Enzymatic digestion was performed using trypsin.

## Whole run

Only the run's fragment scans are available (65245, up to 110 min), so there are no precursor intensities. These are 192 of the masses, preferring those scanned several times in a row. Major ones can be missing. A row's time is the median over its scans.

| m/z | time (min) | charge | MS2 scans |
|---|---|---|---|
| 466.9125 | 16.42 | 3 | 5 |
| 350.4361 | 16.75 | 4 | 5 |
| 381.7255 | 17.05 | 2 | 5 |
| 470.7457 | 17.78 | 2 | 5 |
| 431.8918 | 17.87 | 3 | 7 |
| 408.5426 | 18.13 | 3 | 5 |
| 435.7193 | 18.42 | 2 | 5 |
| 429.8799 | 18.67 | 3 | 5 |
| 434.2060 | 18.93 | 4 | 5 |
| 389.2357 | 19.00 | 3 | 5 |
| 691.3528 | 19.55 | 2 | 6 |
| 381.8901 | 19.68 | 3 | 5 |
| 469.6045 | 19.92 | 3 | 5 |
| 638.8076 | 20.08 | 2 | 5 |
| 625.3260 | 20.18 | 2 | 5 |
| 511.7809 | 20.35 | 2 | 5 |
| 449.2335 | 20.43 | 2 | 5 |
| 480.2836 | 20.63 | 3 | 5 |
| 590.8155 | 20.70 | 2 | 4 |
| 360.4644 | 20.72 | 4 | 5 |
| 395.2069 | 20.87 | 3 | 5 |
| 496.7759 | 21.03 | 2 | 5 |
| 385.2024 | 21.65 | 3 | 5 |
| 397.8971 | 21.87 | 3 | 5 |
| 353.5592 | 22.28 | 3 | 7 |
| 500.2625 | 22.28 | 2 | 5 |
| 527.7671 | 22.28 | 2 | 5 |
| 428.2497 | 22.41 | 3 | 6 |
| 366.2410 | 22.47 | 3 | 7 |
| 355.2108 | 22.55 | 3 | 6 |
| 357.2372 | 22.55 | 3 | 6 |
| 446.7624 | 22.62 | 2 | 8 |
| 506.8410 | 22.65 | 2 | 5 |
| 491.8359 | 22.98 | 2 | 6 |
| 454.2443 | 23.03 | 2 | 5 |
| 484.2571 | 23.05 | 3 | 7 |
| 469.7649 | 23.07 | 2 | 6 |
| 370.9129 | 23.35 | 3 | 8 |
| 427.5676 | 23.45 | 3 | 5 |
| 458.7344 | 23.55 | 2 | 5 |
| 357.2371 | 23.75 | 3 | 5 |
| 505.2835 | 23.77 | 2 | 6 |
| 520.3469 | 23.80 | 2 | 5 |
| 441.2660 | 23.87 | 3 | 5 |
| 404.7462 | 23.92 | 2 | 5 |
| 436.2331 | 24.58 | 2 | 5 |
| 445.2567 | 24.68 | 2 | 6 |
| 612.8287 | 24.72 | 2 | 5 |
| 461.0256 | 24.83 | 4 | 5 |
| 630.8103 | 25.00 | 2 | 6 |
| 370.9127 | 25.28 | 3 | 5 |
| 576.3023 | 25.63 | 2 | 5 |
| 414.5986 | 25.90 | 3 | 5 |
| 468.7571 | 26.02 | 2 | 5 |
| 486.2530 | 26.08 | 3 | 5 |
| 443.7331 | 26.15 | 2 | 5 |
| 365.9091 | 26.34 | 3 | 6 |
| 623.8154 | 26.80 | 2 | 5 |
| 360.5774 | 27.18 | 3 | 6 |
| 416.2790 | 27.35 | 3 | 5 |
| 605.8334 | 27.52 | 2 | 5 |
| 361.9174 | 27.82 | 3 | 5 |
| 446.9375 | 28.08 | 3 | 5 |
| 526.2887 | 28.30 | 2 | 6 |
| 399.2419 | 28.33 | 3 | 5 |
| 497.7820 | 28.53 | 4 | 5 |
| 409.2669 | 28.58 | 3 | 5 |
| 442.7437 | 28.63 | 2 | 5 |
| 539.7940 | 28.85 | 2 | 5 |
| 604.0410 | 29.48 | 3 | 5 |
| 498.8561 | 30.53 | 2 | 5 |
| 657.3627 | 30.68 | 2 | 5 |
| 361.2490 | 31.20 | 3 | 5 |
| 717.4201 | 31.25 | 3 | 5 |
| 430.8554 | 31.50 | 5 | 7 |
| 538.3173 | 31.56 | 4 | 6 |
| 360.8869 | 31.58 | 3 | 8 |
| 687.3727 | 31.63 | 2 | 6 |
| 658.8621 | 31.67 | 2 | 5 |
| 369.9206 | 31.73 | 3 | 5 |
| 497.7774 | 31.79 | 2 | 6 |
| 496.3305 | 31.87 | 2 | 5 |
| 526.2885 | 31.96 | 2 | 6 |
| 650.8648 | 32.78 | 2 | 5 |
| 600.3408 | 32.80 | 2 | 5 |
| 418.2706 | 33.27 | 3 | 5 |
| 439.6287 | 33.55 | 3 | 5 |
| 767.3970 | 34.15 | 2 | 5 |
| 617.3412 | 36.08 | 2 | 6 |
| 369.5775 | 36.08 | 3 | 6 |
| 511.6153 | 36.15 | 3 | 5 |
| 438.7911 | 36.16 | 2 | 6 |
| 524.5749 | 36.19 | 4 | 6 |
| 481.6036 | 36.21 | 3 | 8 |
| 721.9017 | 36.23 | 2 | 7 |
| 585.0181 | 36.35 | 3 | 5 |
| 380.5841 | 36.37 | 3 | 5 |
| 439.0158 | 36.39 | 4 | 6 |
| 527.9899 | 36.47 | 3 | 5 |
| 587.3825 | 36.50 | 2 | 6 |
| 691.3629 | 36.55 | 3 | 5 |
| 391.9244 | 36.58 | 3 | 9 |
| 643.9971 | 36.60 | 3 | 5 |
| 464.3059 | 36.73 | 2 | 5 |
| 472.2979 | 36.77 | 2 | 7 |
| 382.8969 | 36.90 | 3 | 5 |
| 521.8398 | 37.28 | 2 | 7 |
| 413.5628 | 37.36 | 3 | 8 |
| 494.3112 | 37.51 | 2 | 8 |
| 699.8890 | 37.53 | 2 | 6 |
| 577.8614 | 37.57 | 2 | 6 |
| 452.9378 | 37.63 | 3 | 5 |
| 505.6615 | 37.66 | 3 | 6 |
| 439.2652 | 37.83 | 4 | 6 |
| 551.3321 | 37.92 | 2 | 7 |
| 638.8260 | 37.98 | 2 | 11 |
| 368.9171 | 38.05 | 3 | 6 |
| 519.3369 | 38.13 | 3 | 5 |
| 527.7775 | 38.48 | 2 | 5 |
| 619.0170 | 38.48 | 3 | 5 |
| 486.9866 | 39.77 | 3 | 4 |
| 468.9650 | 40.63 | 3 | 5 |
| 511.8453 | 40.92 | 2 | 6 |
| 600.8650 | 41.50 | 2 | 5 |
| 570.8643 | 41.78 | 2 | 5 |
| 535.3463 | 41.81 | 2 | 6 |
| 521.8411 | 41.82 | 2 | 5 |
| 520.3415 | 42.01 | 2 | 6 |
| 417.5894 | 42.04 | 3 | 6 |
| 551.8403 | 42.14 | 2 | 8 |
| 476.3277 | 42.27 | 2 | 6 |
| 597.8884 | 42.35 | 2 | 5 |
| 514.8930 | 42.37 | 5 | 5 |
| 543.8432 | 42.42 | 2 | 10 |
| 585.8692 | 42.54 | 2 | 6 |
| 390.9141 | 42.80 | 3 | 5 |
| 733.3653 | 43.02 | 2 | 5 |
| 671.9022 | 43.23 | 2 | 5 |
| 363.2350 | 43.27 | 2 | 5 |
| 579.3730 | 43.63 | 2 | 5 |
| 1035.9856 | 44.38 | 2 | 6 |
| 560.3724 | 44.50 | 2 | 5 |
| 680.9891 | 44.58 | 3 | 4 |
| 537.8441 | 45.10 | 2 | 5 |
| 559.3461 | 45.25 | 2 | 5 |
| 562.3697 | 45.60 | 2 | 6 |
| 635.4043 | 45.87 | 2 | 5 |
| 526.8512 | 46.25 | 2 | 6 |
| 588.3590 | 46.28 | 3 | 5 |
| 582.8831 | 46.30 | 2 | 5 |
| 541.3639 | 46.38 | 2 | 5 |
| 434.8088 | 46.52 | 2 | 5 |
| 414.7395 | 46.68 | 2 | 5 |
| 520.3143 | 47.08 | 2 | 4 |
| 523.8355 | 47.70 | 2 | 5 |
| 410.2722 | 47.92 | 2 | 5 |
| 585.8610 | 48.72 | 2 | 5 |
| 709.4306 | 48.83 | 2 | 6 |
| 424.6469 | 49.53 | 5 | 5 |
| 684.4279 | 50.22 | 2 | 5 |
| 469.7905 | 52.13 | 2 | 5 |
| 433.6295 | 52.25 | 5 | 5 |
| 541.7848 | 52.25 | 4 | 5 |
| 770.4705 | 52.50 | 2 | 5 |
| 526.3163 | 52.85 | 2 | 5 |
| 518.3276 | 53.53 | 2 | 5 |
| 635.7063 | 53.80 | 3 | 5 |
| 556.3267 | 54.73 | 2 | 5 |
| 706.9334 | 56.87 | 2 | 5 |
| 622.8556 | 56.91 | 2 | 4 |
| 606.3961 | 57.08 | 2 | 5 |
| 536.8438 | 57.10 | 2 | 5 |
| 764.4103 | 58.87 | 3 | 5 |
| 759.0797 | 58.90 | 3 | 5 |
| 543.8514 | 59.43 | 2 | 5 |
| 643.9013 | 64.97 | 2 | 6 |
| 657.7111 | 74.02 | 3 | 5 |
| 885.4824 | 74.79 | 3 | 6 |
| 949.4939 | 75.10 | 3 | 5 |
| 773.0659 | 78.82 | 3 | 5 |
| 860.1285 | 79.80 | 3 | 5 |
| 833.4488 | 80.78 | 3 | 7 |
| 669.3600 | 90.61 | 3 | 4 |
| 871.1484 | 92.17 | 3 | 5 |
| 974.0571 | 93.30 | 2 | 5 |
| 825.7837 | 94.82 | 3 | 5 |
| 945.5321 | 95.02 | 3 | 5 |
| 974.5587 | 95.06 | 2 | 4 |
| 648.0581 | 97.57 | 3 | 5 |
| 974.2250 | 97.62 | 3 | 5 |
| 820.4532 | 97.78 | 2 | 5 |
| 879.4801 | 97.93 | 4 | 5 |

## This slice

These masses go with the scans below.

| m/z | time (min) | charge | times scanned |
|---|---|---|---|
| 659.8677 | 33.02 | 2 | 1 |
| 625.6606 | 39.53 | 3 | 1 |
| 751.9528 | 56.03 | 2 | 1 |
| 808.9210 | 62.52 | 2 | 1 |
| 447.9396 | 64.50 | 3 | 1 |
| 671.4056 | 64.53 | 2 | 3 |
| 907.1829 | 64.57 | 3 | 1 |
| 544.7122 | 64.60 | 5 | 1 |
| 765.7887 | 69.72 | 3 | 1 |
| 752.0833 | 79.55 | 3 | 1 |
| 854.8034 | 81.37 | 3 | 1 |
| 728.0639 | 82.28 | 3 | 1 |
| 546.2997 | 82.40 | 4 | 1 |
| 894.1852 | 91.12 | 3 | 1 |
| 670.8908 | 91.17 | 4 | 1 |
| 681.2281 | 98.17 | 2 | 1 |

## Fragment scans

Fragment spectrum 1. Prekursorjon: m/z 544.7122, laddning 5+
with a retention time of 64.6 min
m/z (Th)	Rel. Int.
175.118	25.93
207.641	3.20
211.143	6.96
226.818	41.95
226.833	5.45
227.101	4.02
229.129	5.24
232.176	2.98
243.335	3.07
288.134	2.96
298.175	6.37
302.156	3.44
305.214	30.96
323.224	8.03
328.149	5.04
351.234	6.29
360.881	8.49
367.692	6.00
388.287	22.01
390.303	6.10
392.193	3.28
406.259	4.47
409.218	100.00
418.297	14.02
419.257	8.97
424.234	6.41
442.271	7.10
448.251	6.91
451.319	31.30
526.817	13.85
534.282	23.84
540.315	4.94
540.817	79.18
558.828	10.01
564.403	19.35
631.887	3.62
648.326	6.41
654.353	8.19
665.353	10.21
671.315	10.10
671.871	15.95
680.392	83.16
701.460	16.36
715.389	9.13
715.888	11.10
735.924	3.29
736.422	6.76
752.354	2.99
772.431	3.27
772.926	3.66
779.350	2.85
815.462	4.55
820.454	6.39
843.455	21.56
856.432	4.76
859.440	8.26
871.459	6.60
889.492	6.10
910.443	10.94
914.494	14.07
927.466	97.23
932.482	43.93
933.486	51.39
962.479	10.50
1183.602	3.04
Assignments: 451.319 (y1), 564.403 (y2), 701.460 (y3), 351.234 (y3^2), 558.828 (y6^2), 671.871 (y8^2), 448.251 (y8^3), 715.389 (y9^2), 820.454 (y11^2), 419.257 (b1), 534.282 (b2), 648.326 (b3), 540.817 (b4^2), 680.392 (b7-18^2), 298.175 (internal PLS), 328.149 (internal PET), 779.350 (internal PETWQH), 305.214 (tag ion), 715.888 (y9^2 M+1)
Top candidate: [+304.2071]-NDNK[+304.2071]PLSPETWQHLK[+304.2071], 99%

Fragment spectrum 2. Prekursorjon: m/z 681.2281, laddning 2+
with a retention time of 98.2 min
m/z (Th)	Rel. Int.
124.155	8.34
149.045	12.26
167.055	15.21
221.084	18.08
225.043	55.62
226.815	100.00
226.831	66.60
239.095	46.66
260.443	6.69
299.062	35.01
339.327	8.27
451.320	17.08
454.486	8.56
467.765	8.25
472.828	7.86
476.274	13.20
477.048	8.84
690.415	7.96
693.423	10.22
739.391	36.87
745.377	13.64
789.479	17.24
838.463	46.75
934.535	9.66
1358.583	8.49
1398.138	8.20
Assignments: none made
Top candidate: none found

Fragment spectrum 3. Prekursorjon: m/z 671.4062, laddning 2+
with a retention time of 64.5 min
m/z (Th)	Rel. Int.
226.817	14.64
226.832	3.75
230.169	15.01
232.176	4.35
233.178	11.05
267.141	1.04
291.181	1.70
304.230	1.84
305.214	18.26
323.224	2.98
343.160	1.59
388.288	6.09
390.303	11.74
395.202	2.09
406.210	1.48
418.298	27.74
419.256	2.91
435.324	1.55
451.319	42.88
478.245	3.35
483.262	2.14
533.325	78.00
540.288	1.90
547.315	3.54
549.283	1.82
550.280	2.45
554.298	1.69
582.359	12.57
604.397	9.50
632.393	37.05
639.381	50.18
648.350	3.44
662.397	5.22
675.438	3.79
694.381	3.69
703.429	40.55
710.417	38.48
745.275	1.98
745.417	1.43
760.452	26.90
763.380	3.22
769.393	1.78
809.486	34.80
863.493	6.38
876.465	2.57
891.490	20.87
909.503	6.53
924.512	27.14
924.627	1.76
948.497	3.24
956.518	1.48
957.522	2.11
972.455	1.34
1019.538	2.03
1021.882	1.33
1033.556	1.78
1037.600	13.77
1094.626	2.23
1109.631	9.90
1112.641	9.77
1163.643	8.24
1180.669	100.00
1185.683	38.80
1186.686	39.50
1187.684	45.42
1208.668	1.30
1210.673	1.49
Assignments: 451.319 (y1), 582.359 (y2), 639.381 (y3), 710.417 (y4), 809.486 (y5), 924.512 (y6), 418.298 (b1), 533.325 (b2), 632.393 (b3), 703.429 (b4), 760.452 (b5), 891.490 (b6), 390.303 (a1), 604.397 (a3), 675.438 (a4), 863.493 (a6), 662.397 (precursor-18^2), 343.160 (internal DVAG), 305.214 (tag ion)
Top candidate: [+304.2071]-LDVAGMK[+304.2071], 99%

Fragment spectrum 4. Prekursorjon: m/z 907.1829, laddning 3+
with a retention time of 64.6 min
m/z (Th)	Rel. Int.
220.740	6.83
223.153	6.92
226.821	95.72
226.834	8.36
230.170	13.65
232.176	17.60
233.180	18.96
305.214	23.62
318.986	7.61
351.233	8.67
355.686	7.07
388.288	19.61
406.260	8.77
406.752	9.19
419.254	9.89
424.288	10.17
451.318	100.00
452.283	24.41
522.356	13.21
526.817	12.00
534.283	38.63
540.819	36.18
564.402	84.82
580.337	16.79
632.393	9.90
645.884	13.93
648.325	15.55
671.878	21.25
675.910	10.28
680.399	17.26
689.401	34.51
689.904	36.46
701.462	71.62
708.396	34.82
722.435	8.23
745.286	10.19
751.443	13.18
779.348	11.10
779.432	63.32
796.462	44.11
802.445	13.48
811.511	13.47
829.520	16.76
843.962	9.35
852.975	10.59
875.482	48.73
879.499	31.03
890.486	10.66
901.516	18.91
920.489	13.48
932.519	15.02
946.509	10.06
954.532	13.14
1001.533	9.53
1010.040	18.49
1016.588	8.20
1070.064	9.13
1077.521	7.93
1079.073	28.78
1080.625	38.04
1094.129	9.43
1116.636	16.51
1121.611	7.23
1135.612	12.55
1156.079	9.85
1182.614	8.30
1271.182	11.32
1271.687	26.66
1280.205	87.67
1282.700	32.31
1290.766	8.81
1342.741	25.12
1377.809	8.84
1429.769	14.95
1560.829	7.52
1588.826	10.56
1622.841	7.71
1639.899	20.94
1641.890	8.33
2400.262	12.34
Same neutral mass as scan 1, at another charge and at about the same time. The peaks in common include that scan's b2, b3, b4^2, y1, y2, y3, y3^2 and y8^2.
Assignments: 451.318 (y1), 564.402 (y2), 701.462 (y3), 351.233 (y3^2), 829.520 (y4), 1116.636 (y6), 1342.741 (y8), 671.878 (y8^2), 1429.769 (y9), 1639.899 (y11), 419.254 (b1), 534.283 (b2), 648.325 (b3), 1080.625 (b4), 540.819 (b4^2), 1290.766 (b6), 645.884 (b6^2), 1377.809 (b7), 689.401 (b7^2), 802.445 (b9^2), 852.975 (b10^2), 1010.040 (b12^2), 811.511 (y4-18), 406.752 (y4-17^2), 580.337 (b5-18^2), 680.399 (b7-18^2), 843.962 (b10-18^2), 1001.533 (b12-17^2), 1070.064 (b13-17^2), 779.348 (internal PETWQH), 305.214 (tag ion), 689.904 (b7^2 M+1)
Top candidate: [+304.2071]-NDNK[+304.2071]PLSPETWQHLK[+304.2071], 99%

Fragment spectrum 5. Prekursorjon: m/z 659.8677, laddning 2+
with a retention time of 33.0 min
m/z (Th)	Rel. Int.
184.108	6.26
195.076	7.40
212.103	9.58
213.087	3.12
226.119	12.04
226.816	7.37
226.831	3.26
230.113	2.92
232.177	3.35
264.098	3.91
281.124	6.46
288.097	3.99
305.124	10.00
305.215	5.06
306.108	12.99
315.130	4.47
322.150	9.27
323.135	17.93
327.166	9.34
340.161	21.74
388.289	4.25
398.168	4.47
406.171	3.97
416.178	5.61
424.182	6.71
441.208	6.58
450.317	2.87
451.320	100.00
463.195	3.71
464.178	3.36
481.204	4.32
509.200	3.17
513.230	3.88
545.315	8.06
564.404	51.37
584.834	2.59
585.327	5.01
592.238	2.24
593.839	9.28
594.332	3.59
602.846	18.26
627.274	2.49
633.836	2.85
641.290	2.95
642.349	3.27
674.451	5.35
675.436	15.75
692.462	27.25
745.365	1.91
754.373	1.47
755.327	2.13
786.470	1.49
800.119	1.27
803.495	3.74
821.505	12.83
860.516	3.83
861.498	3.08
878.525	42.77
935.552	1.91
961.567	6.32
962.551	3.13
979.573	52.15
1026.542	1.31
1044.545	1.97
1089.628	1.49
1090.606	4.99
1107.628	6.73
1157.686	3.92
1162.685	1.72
Assignments: 451.320 (y1), 564.404 (y2), 692.462 (y3), 821.505 (y4), 878.525 (y5), 979.573 (y6), 1107.628 (y7), 602.846 (y8^2), 212.103 (b2), 340.161 (b3), 441.208 (b4), 627.274 (b6), 755.327 (b7), 674.451 (y3-18), 675.436 (y3-17), 803.495 (y4-18), 860.516 (y5-18), 861.498 (y5-17), 961.567 (y6-18), 962.551 (y6-17), 1089.628 (y7-18), 1090.606 (y7-17), 545.315 (y7-18^2), 593.839 (y8-18^2), 594.332 (y8-17^2), 195.076 (b2-17), 322.150 (b3-18), 323.135 (b3-17), 424.182 (b4-17), 481.204 (b5-17), 184.108 (a2), 226.119 (internal PQ), 230.113 (internal QT), 315.130 (internal GEQ), 327.166 (internal PQT), 416.178 (internal QTGE), 513.230 (internal PQTGE), 641.290 (internal PQTGEQ), 305.215 (tag ion)
Top candidate: NPQTGEQIK[+304.2071], 99%

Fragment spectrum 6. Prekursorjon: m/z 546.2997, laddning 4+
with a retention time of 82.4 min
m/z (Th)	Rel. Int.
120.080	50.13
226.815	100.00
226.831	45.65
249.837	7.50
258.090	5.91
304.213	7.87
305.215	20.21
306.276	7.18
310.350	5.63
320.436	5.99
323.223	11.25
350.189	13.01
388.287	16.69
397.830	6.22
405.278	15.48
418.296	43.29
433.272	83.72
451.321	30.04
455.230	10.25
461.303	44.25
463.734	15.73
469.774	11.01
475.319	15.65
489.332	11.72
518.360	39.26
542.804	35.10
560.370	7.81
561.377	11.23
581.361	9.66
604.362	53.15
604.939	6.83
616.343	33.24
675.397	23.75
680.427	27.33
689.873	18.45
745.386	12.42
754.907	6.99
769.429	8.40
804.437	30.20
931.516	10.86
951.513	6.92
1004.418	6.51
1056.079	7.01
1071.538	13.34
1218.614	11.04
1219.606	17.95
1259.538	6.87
Assignments: 451.321 (y1), 304.213 (y2^2), 542.804 (y6^2), 616.343 (y7^2), 689.873 (y8^2), 418.296 (b1), 489.332 (b2), 604.362 (b3), 675.397 (b4), 804.437 (b5), 951.513 (b6), 745.386 (y9-18^2), 120.080 (imm. F), 305.215 (tag ion)
Top candidate: [+304.2071]-LADAEFFFNTDRK[+304.2071], 99%

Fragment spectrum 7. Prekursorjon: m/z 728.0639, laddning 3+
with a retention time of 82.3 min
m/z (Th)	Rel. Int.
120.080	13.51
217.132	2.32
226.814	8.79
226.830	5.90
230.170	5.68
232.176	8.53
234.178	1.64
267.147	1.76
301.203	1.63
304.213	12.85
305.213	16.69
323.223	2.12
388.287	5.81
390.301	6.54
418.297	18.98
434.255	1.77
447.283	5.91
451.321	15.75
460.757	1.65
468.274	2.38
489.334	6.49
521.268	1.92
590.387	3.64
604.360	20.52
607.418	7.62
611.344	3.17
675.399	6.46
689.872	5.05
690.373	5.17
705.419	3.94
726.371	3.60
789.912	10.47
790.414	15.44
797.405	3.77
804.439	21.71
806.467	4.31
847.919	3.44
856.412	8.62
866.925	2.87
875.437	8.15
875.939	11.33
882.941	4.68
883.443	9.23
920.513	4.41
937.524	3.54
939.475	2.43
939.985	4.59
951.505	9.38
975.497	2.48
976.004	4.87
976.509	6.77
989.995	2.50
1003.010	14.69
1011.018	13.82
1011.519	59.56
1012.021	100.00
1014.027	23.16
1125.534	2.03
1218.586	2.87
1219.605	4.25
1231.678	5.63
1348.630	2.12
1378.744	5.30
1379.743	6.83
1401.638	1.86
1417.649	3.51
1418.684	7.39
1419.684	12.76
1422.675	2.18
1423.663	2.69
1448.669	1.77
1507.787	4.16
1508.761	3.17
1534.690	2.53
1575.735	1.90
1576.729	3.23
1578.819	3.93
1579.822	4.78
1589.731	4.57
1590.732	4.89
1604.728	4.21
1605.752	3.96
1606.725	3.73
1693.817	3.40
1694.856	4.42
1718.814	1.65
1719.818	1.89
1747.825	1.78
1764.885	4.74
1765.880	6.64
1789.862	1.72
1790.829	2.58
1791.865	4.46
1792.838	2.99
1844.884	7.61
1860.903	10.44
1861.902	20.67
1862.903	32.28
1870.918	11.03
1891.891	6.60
The same neutral mass as scan 6, at another charge and at about the same time. The peaks in common include scan 6's b2, b3, b4, b5, b6, y1, y2^2 and y8^2.
Assignments: 451.321 (y1), 607.418 (y2), 304.213 (y2^2), 937.524 (y5), 1231.678 (y7), 1378.744 (y8), 689.872 (y8^2), 1507.787 (y9), 1578.819 (y10), 789.912 (y10^2), 1764.885 (y12), 882.941 (y12^2), 418.297 (b1), 489.334 (b2), 604.360 (b3), 675.399 (b4), 804.439 (b5), 951.505 (b6), 590.387 (y2-17), 705.419 (y3-17), 806.467 (y4-17), 920.513 (y5-17), 460.757 (y5-17^2), 390.301 (a1), 120.080 (imm. F), 305.213 (tag ion), 690.373 (y8^2 M+1), 790.414 (y10^2 M+1), 883.443 (y12^2 M+1), 1379.743 (y8 M+1), 1579.822 (y10 M+1), 1765.880 (y12 M+1)
Top candidate: [+304.2071]-LADAEFFFNTDRK[+304.2071], 99%

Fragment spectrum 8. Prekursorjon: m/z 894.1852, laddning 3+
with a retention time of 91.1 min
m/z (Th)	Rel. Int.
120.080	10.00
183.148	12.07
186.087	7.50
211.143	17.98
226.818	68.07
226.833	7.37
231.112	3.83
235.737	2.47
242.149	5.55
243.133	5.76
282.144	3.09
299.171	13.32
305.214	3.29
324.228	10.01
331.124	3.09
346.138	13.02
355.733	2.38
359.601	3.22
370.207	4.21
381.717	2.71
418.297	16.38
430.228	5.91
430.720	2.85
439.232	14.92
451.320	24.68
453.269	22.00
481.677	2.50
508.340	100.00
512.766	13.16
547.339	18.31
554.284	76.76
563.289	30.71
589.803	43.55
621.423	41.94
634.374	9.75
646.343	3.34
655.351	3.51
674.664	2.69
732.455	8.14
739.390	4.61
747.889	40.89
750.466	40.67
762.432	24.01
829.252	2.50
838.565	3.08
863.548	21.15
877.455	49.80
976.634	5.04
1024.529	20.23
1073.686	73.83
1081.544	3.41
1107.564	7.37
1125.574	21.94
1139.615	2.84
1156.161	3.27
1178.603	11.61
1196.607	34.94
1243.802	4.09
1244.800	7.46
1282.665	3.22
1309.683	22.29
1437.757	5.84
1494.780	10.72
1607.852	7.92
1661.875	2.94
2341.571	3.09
Assignments: 451.320 (y1), 508.340 (y2), 621.423 (y3), 750.466 (y4), 863.548 (y5), 976.634 (y6), 1073.686 (y7), 1243.802 (y9), 418.297 (b1), 547.339 (b2), 634.374 (b3), 762.432 (b4), 877.455 (b5), 1024.529 (b6), 1125.574 (b7), 1196.607 (b8), 1309.683 (b9), 1437.757 (b10), 1494.780 (b11), 1607.852 (b12), 732.455 (y4-18), 1107.564 (b7-18), 1178.603 (b8-18), 183.148 (internal LP-28), 186.087 (internal QG), 211.143 (internal LP), 242.149 (internal IQ), 243.133 (internal IE), 299.171 (internal IQG), 324.228 (internal LPL), 331.124 (internal SQD), 370.207 (internal AIQG), 453.269 (internal PLIE), 120.080 (imm. F), 305.214 (tag ion)
Top candidate: [+304.2071]-IESQDFTAIQGLPLIELGK[+304.2071], 99%

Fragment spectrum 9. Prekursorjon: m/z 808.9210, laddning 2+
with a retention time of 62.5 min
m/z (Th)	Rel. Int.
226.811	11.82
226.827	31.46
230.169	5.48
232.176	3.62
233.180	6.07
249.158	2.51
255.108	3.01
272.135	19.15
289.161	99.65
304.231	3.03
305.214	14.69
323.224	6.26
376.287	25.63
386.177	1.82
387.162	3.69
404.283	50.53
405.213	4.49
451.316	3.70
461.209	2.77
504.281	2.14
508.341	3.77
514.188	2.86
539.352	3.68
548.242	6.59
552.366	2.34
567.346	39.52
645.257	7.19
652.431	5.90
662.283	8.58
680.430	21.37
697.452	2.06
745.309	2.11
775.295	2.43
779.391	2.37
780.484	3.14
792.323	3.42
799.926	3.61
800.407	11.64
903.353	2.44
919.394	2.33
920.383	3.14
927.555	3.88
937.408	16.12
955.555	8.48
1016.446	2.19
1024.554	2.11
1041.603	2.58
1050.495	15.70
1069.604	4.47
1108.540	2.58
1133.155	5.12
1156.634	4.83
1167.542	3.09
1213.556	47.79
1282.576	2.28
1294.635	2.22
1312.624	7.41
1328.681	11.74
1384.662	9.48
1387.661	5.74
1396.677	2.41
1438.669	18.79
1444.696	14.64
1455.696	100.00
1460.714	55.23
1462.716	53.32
Assignments: 289.161 (y2), 461.209 (y4), 548.242 (y5), 662.283 (y6), 937.408 (y8), 1050.495 (y9), 1213.556 (y10), 404.283 (b1), 567.346 (b2), 680.430 (b3), 955.555 (b5), 1069.604 (b6), 1156.634 (b7), 1328.681 (b9), 272.135 (y2-17), 386.177 (y3-18), 387.162 (y3-17), 645.257 (y6-17), 792.323 (y7-17), 919.394 (y8-18), 920.383 (y8-17), 376.287 (a1), 539.352 (a2), 652.431 (a3), 1041.603 (a6), 800.407 (precursor-17^2), 405.213 (internal YIQ), 305.214 (tag ion)
Top candidate: [+304.2071]-VYIQFNSGDNR, 99%

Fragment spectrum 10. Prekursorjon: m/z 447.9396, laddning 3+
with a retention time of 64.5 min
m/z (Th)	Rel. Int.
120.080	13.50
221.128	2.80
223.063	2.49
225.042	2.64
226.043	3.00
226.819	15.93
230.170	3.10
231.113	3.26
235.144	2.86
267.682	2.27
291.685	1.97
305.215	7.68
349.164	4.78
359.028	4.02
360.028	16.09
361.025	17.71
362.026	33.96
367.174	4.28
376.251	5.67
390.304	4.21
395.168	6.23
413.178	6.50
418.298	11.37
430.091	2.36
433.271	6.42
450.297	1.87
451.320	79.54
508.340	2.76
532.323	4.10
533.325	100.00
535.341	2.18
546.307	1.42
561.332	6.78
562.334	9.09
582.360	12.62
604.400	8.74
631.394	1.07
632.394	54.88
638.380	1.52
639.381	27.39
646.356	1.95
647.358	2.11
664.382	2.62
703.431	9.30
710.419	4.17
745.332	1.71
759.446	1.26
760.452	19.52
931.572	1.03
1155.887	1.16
The same neutral mass as scan 3, in a different charge state and at about the same time. Recurring here: that scan's b2, b3, b4, b5, y1, y2, y3 and y4.
Assignments: 451.320 (y1), 582.360 (y2), 291.685 (y2^2), 639.381 (y3), 710.419 (y4), 418.298 (b1), 533.325 (b2), 632.394 (b3), 703.431 (b4), 760.452 (b5), 390.304 (a1), 604.400 (a3), 305.215 (tag ion)
Top candidate: [+304.2071]-LDVAGMK[+304.2071], 99%

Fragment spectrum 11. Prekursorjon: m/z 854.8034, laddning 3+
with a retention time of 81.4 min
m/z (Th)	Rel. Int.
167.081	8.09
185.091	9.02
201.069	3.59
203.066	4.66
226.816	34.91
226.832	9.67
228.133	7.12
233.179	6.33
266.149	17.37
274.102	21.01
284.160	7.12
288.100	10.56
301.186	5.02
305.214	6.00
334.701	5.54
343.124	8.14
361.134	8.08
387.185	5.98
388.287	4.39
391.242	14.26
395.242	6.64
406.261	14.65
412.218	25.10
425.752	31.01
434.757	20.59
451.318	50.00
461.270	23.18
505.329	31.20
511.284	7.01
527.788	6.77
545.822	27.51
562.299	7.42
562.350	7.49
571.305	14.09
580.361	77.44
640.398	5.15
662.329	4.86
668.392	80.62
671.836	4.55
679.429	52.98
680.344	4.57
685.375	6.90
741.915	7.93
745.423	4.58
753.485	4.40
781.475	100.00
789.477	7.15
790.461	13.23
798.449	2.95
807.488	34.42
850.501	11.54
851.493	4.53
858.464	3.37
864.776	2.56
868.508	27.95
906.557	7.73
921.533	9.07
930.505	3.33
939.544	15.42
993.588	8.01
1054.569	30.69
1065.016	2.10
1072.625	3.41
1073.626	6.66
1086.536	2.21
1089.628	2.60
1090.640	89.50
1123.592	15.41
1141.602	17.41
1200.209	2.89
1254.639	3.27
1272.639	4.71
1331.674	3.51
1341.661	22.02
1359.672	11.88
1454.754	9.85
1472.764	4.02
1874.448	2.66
Assignments: 451.318 (y1), 580.361 (y2), 679.429 (y3), 807.488 (y4), 906.557 (y5), 993.588 (y6), 1090.640 (y7), 545.822 (y7^2), 406.261 (b1), 505.329 (b2), 668.392 (b3), 781.475 (b4), 868.508 (b5), 939.544 (b6), 1054.569 (b7), 1141.602 (b8), 1272.639 (b9), 1359.672 (b10), 1472.764 (b11), 562.350 (y2-18), 789.477 (y4-18), 790.461 (y4-17), 395.242 (y4-18^2), 1072.625 (y7-18), 850.501 (b5-18), 921.533 (b6-18), 1123.592 (b8-18), 1254.639 (b9-18), 1341.661 (b10-18), 1454.754 (b11-18), 640.398 (a3), 753.485 (a4), 1331.674 (a10), 167.081 (internal PS-18), 185.091 (internal PS), 203.066 (internal DS), 228.133 (internal VQ), 266.149 (internal PSV-18), 274.102 (internal SAD), 284.160 (internal PSV), 361.134 (internal SADS), 387.185 (internal ISAD), 412.218 (internal PSVQ), 511.284 (internal PSVQV), 305.214 (tag ion)
Top candidate: [+304.2071]-TVYISADSMSLPSVQVEK[+304.2071], 99%

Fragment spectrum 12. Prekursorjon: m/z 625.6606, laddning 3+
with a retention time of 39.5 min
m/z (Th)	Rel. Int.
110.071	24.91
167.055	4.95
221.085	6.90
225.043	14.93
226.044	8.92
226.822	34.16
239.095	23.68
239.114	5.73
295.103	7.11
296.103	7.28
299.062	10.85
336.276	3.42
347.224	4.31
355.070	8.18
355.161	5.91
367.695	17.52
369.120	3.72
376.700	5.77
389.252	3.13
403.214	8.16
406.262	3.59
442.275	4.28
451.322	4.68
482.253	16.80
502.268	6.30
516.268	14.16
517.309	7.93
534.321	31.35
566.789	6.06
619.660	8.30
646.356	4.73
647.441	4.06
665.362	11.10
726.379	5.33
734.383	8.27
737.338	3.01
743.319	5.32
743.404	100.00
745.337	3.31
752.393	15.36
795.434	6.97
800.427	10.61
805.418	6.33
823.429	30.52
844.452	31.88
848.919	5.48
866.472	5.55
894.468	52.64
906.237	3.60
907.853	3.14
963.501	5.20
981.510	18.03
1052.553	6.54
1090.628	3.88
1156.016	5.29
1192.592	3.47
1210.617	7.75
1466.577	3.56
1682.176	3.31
Assignments: 389.252 (y3), 517.309 (y4), 646.356 (y5), 743.404 (y6), 844.452 (y7), 981.510 (y8), 1052.553 (y9), 1210.617 (y11), 406.262 (b1), 534.321 (b2), 665.362 (b3), 752.393 (b4), 823.429 (b5), 894.468 (b6), 516.268 (b7^2), 566.789 (b8^2), 726.379 (y6-17), 963.501 (y8-18), 482.253 (y8-18^2), 734.383 (b4-18), 805.418 (b5-18), 795.434 (a5), 866.472 (a6), 619.660 (precursor-18^3), 239.114 (internal HT), 355.161 (internal PEQ), 110.071 (imm. H)
Top candidate: [+304.2071]-TQMSAAHTPEQITR, 99%

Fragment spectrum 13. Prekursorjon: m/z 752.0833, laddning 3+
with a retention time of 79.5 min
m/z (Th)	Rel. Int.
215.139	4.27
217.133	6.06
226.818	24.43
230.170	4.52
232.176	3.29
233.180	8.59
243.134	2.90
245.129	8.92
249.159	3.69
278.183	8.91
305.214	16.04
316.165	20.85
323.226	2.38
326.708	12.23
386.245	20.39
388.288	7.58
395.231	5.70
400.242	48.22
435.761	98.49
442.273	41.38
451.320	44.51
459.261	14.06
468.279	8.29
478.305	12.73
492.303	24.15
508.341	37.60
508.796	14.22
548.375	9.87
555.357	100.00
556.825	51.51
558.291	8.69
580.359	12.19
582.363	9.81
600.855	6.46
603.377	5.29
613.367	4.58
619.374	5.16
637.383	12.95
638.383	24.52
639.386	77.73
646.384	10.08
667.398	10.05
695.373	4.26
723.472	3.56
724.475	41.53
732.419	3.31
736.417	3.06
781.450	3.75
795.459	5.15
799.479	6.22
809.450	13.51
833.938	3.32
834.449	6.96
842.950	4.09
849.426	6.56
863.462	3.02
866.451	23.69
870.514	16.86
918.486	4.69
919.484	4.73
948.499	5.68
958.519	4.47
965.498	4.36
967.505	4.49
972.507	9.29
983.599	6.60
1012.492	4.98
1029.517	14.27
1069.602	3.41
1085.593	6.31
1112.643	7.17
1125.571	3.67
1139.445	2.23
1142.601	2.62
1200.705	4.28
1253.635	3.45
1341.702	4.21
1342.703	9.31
Assignments: 451.320 (y1), 508.341 (y2), 637.383 (y3), 866.451 (y5), 1029.517 (y6), 1142.601 (y7), 442.273 (b1), 555.357 (b2), 278.183 (b2^2), 326.708 (b3^2), 799.479 (b4), 400.242 (b4^2), 870.514 (b5), 435.761 (b5^2), 983.599 (b6), 492.303 (b6^2), 1112.643 (b7), 556.825 (b7^2), 613.367 (b8^2), 619.374 (y3-18), 849.426 (y5-17), 1012.492 (y6-17), 1125.571 (y7-17), 1253.635 (y8-18), 215.139 (internal IE-28), 217.133 (internal PF-28), 243.134 (internal IE), 245.129 (internal PF), 316.165 (internal PFA), 558.291 (internal PFAIE), 305.214 (tag ion)
Top candidate: [+304.2071]-HIPFAIELYDNEGK[+304.2071], 99%

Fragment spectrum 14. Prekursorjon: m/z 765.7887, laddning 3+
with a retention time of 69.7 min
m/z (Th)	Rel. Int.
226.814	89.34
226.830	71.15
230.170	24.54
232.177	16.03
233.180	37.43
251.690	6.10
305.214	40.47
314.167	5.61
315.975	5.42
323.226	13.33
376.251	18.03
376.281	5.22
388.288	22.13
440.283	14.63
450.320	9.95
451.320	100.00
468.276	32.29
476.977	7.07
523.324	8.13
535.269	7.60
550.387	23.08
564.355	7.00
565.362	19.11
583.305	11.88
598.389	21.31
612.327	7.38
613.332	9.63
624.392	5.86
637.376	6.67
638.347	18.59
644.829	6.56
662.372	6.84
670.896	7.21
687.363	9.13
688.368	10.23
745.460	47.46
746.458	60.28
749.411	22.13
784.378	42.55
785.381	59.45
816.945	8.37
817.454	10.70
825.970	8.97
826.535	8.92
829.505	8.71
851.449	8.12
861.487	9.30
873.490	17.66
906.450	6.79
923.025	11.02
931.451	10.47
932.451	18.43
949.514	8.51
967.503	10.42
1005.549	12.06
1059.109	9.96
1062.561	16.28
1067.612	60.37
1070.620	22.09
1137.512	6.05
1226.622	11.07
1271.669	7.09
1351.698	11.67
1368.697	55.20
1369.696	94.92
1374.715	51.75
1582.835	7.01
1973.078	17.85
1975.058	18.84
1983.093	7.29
Assignments: 451.320 (y1), 550.387 (y2), 826.535 (y4), 829.505 (y9^2), 376.251 (b1), 523.324 (b2), 638.347 (b3), 851.449 (b5), 670.896 (b7^2), 816.945 (b9^2), 873.490 (b10^2), 923.025 (b11^2), 305.214 (tag ion), 817.454 (b9^2 M+1)
Top candidate: [+304.2071]-AFDVNGK[+304.2071]EYIVK[+304.2071], 99%

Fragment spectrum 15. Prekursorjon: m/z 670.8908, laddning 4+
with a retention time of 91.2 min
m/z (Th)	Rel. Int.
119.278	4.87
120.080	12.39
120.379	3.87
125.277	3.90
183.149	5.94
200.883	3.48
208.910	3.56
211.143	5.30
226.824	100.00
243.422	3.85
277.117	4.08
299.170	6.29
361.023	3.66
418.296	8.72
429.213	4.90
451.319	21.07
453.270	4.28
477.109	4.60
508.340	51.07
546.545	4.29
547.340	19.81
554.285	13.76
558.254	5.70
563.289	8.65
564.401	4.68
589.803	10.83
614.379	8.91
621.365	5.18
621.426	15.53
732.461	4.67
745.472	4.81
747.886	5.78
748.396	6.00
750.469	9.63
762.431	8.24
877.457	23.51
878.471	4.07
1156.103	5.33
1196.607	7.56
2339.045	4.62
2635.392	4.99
Same neutral mass as scan 8, at another charge and at about the same time. The peaks in common include that scan's b2, b4, b5, b8, y1, y2, y3 and y4.
Assignments: 451.319 (y1), 508.340 (y2), 621.426 (y3), 750.469 (y4), 418.296 (b1), 547.340 (b2), 762.431 (b4), 877.457 (b5), 1196.607 (b8), 732.461 (y4-18), 183.149 (internal LP-28), 211.143 (internal LP), 299.170 (internal IQG), 453.270 (internal PLIE), 120.080 (imm. F)
Top candidate: [+304.2071]-IESQDFTAIQGLPLIELGK[+304.2071], 99%

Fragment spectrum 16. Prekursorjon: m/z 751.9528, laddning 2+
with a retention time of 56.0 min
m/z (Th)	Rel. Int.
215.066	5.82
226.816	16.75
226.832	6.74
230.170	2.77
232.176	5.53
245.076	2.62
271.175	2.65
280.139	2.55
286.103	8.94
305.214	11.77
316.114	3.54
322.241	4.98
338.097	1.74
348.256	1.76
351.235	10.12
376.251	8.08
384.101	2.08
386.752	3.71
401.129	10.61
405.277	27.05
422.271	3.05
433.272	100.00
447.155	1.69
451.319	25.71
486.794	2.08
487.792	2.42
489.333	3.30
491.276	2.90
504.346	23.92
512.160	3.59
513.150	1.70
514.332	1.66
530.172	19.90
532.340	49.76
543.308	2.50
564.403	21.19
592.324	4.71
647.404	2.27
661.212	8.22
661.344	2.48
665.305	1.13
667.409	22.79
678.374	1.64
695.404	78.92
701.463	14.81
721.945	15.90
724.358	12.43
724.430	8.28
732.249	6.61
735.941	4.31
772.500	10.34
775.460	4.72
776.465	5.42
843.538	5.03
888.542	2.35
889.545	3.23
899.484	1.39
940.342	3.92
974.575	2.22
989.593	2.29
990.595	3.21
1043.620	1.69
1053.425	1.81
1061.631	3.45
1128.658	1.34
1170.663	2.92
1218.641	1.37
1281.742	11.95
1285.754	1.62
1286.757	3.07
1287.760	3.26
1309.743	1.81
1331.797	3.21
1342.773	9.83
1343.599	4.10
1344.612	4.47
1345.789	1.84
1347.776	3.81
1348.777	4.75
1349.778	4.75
Assignments: none made
Top candidate: unknown

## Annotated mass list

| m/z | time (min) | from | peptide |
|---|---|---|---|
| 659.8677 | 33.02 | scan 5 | NPQTGEQIK[+304.2071] |
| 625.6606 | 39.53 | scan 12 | [+304.2071]-TQMSAAHTPEQITR |
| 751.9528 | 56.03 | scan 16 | no label |
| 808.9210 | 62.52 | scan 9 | [+304.2071]-VYIQFNSGDNR |
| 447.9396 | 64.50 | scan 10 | [+304.2071]-LDVAGMK[+304.2071] |
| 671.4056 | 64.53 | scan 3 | [+304.2071]-LDVAGMK[+304.2071] |
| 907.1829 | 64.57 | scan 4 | [+304.2071]-NDNK[+304.2071]PLSPETWQHLK[+304.2071] |
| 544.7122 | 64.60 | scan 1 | [+304.2071]-NDNK[+304.2071]PLSPETWQHLK[+304.2071] |
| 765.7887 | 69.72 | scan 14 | [+304.2071]-AFDVNGK[+304.2071]EYIVK[+304.2071] |
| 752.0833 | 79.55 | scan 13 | [+304.2071]-HIPFAIELYDNEGK[+304.2071] |
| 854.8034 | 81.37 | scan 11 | [+304.2071]-TVYISADSMSLPSVQVEK[+304.2071] |
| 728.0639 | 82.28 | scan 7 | [+304.2071]-LADAEFFFNTDRK[+304.2071] |
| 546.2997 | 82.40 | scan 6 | [+304.2071]-LADAEFFFNTDRK[+304.2071] |
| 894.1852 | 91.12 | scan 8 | [+304.2071]-IESQDFTAIQGLPLIELGK[+304.2071] |
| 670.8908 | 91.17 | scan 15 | [+304.2071]-IESQDFTAIQGLPLIELGK[+304.2071] |
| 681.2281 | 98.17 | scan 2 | no label |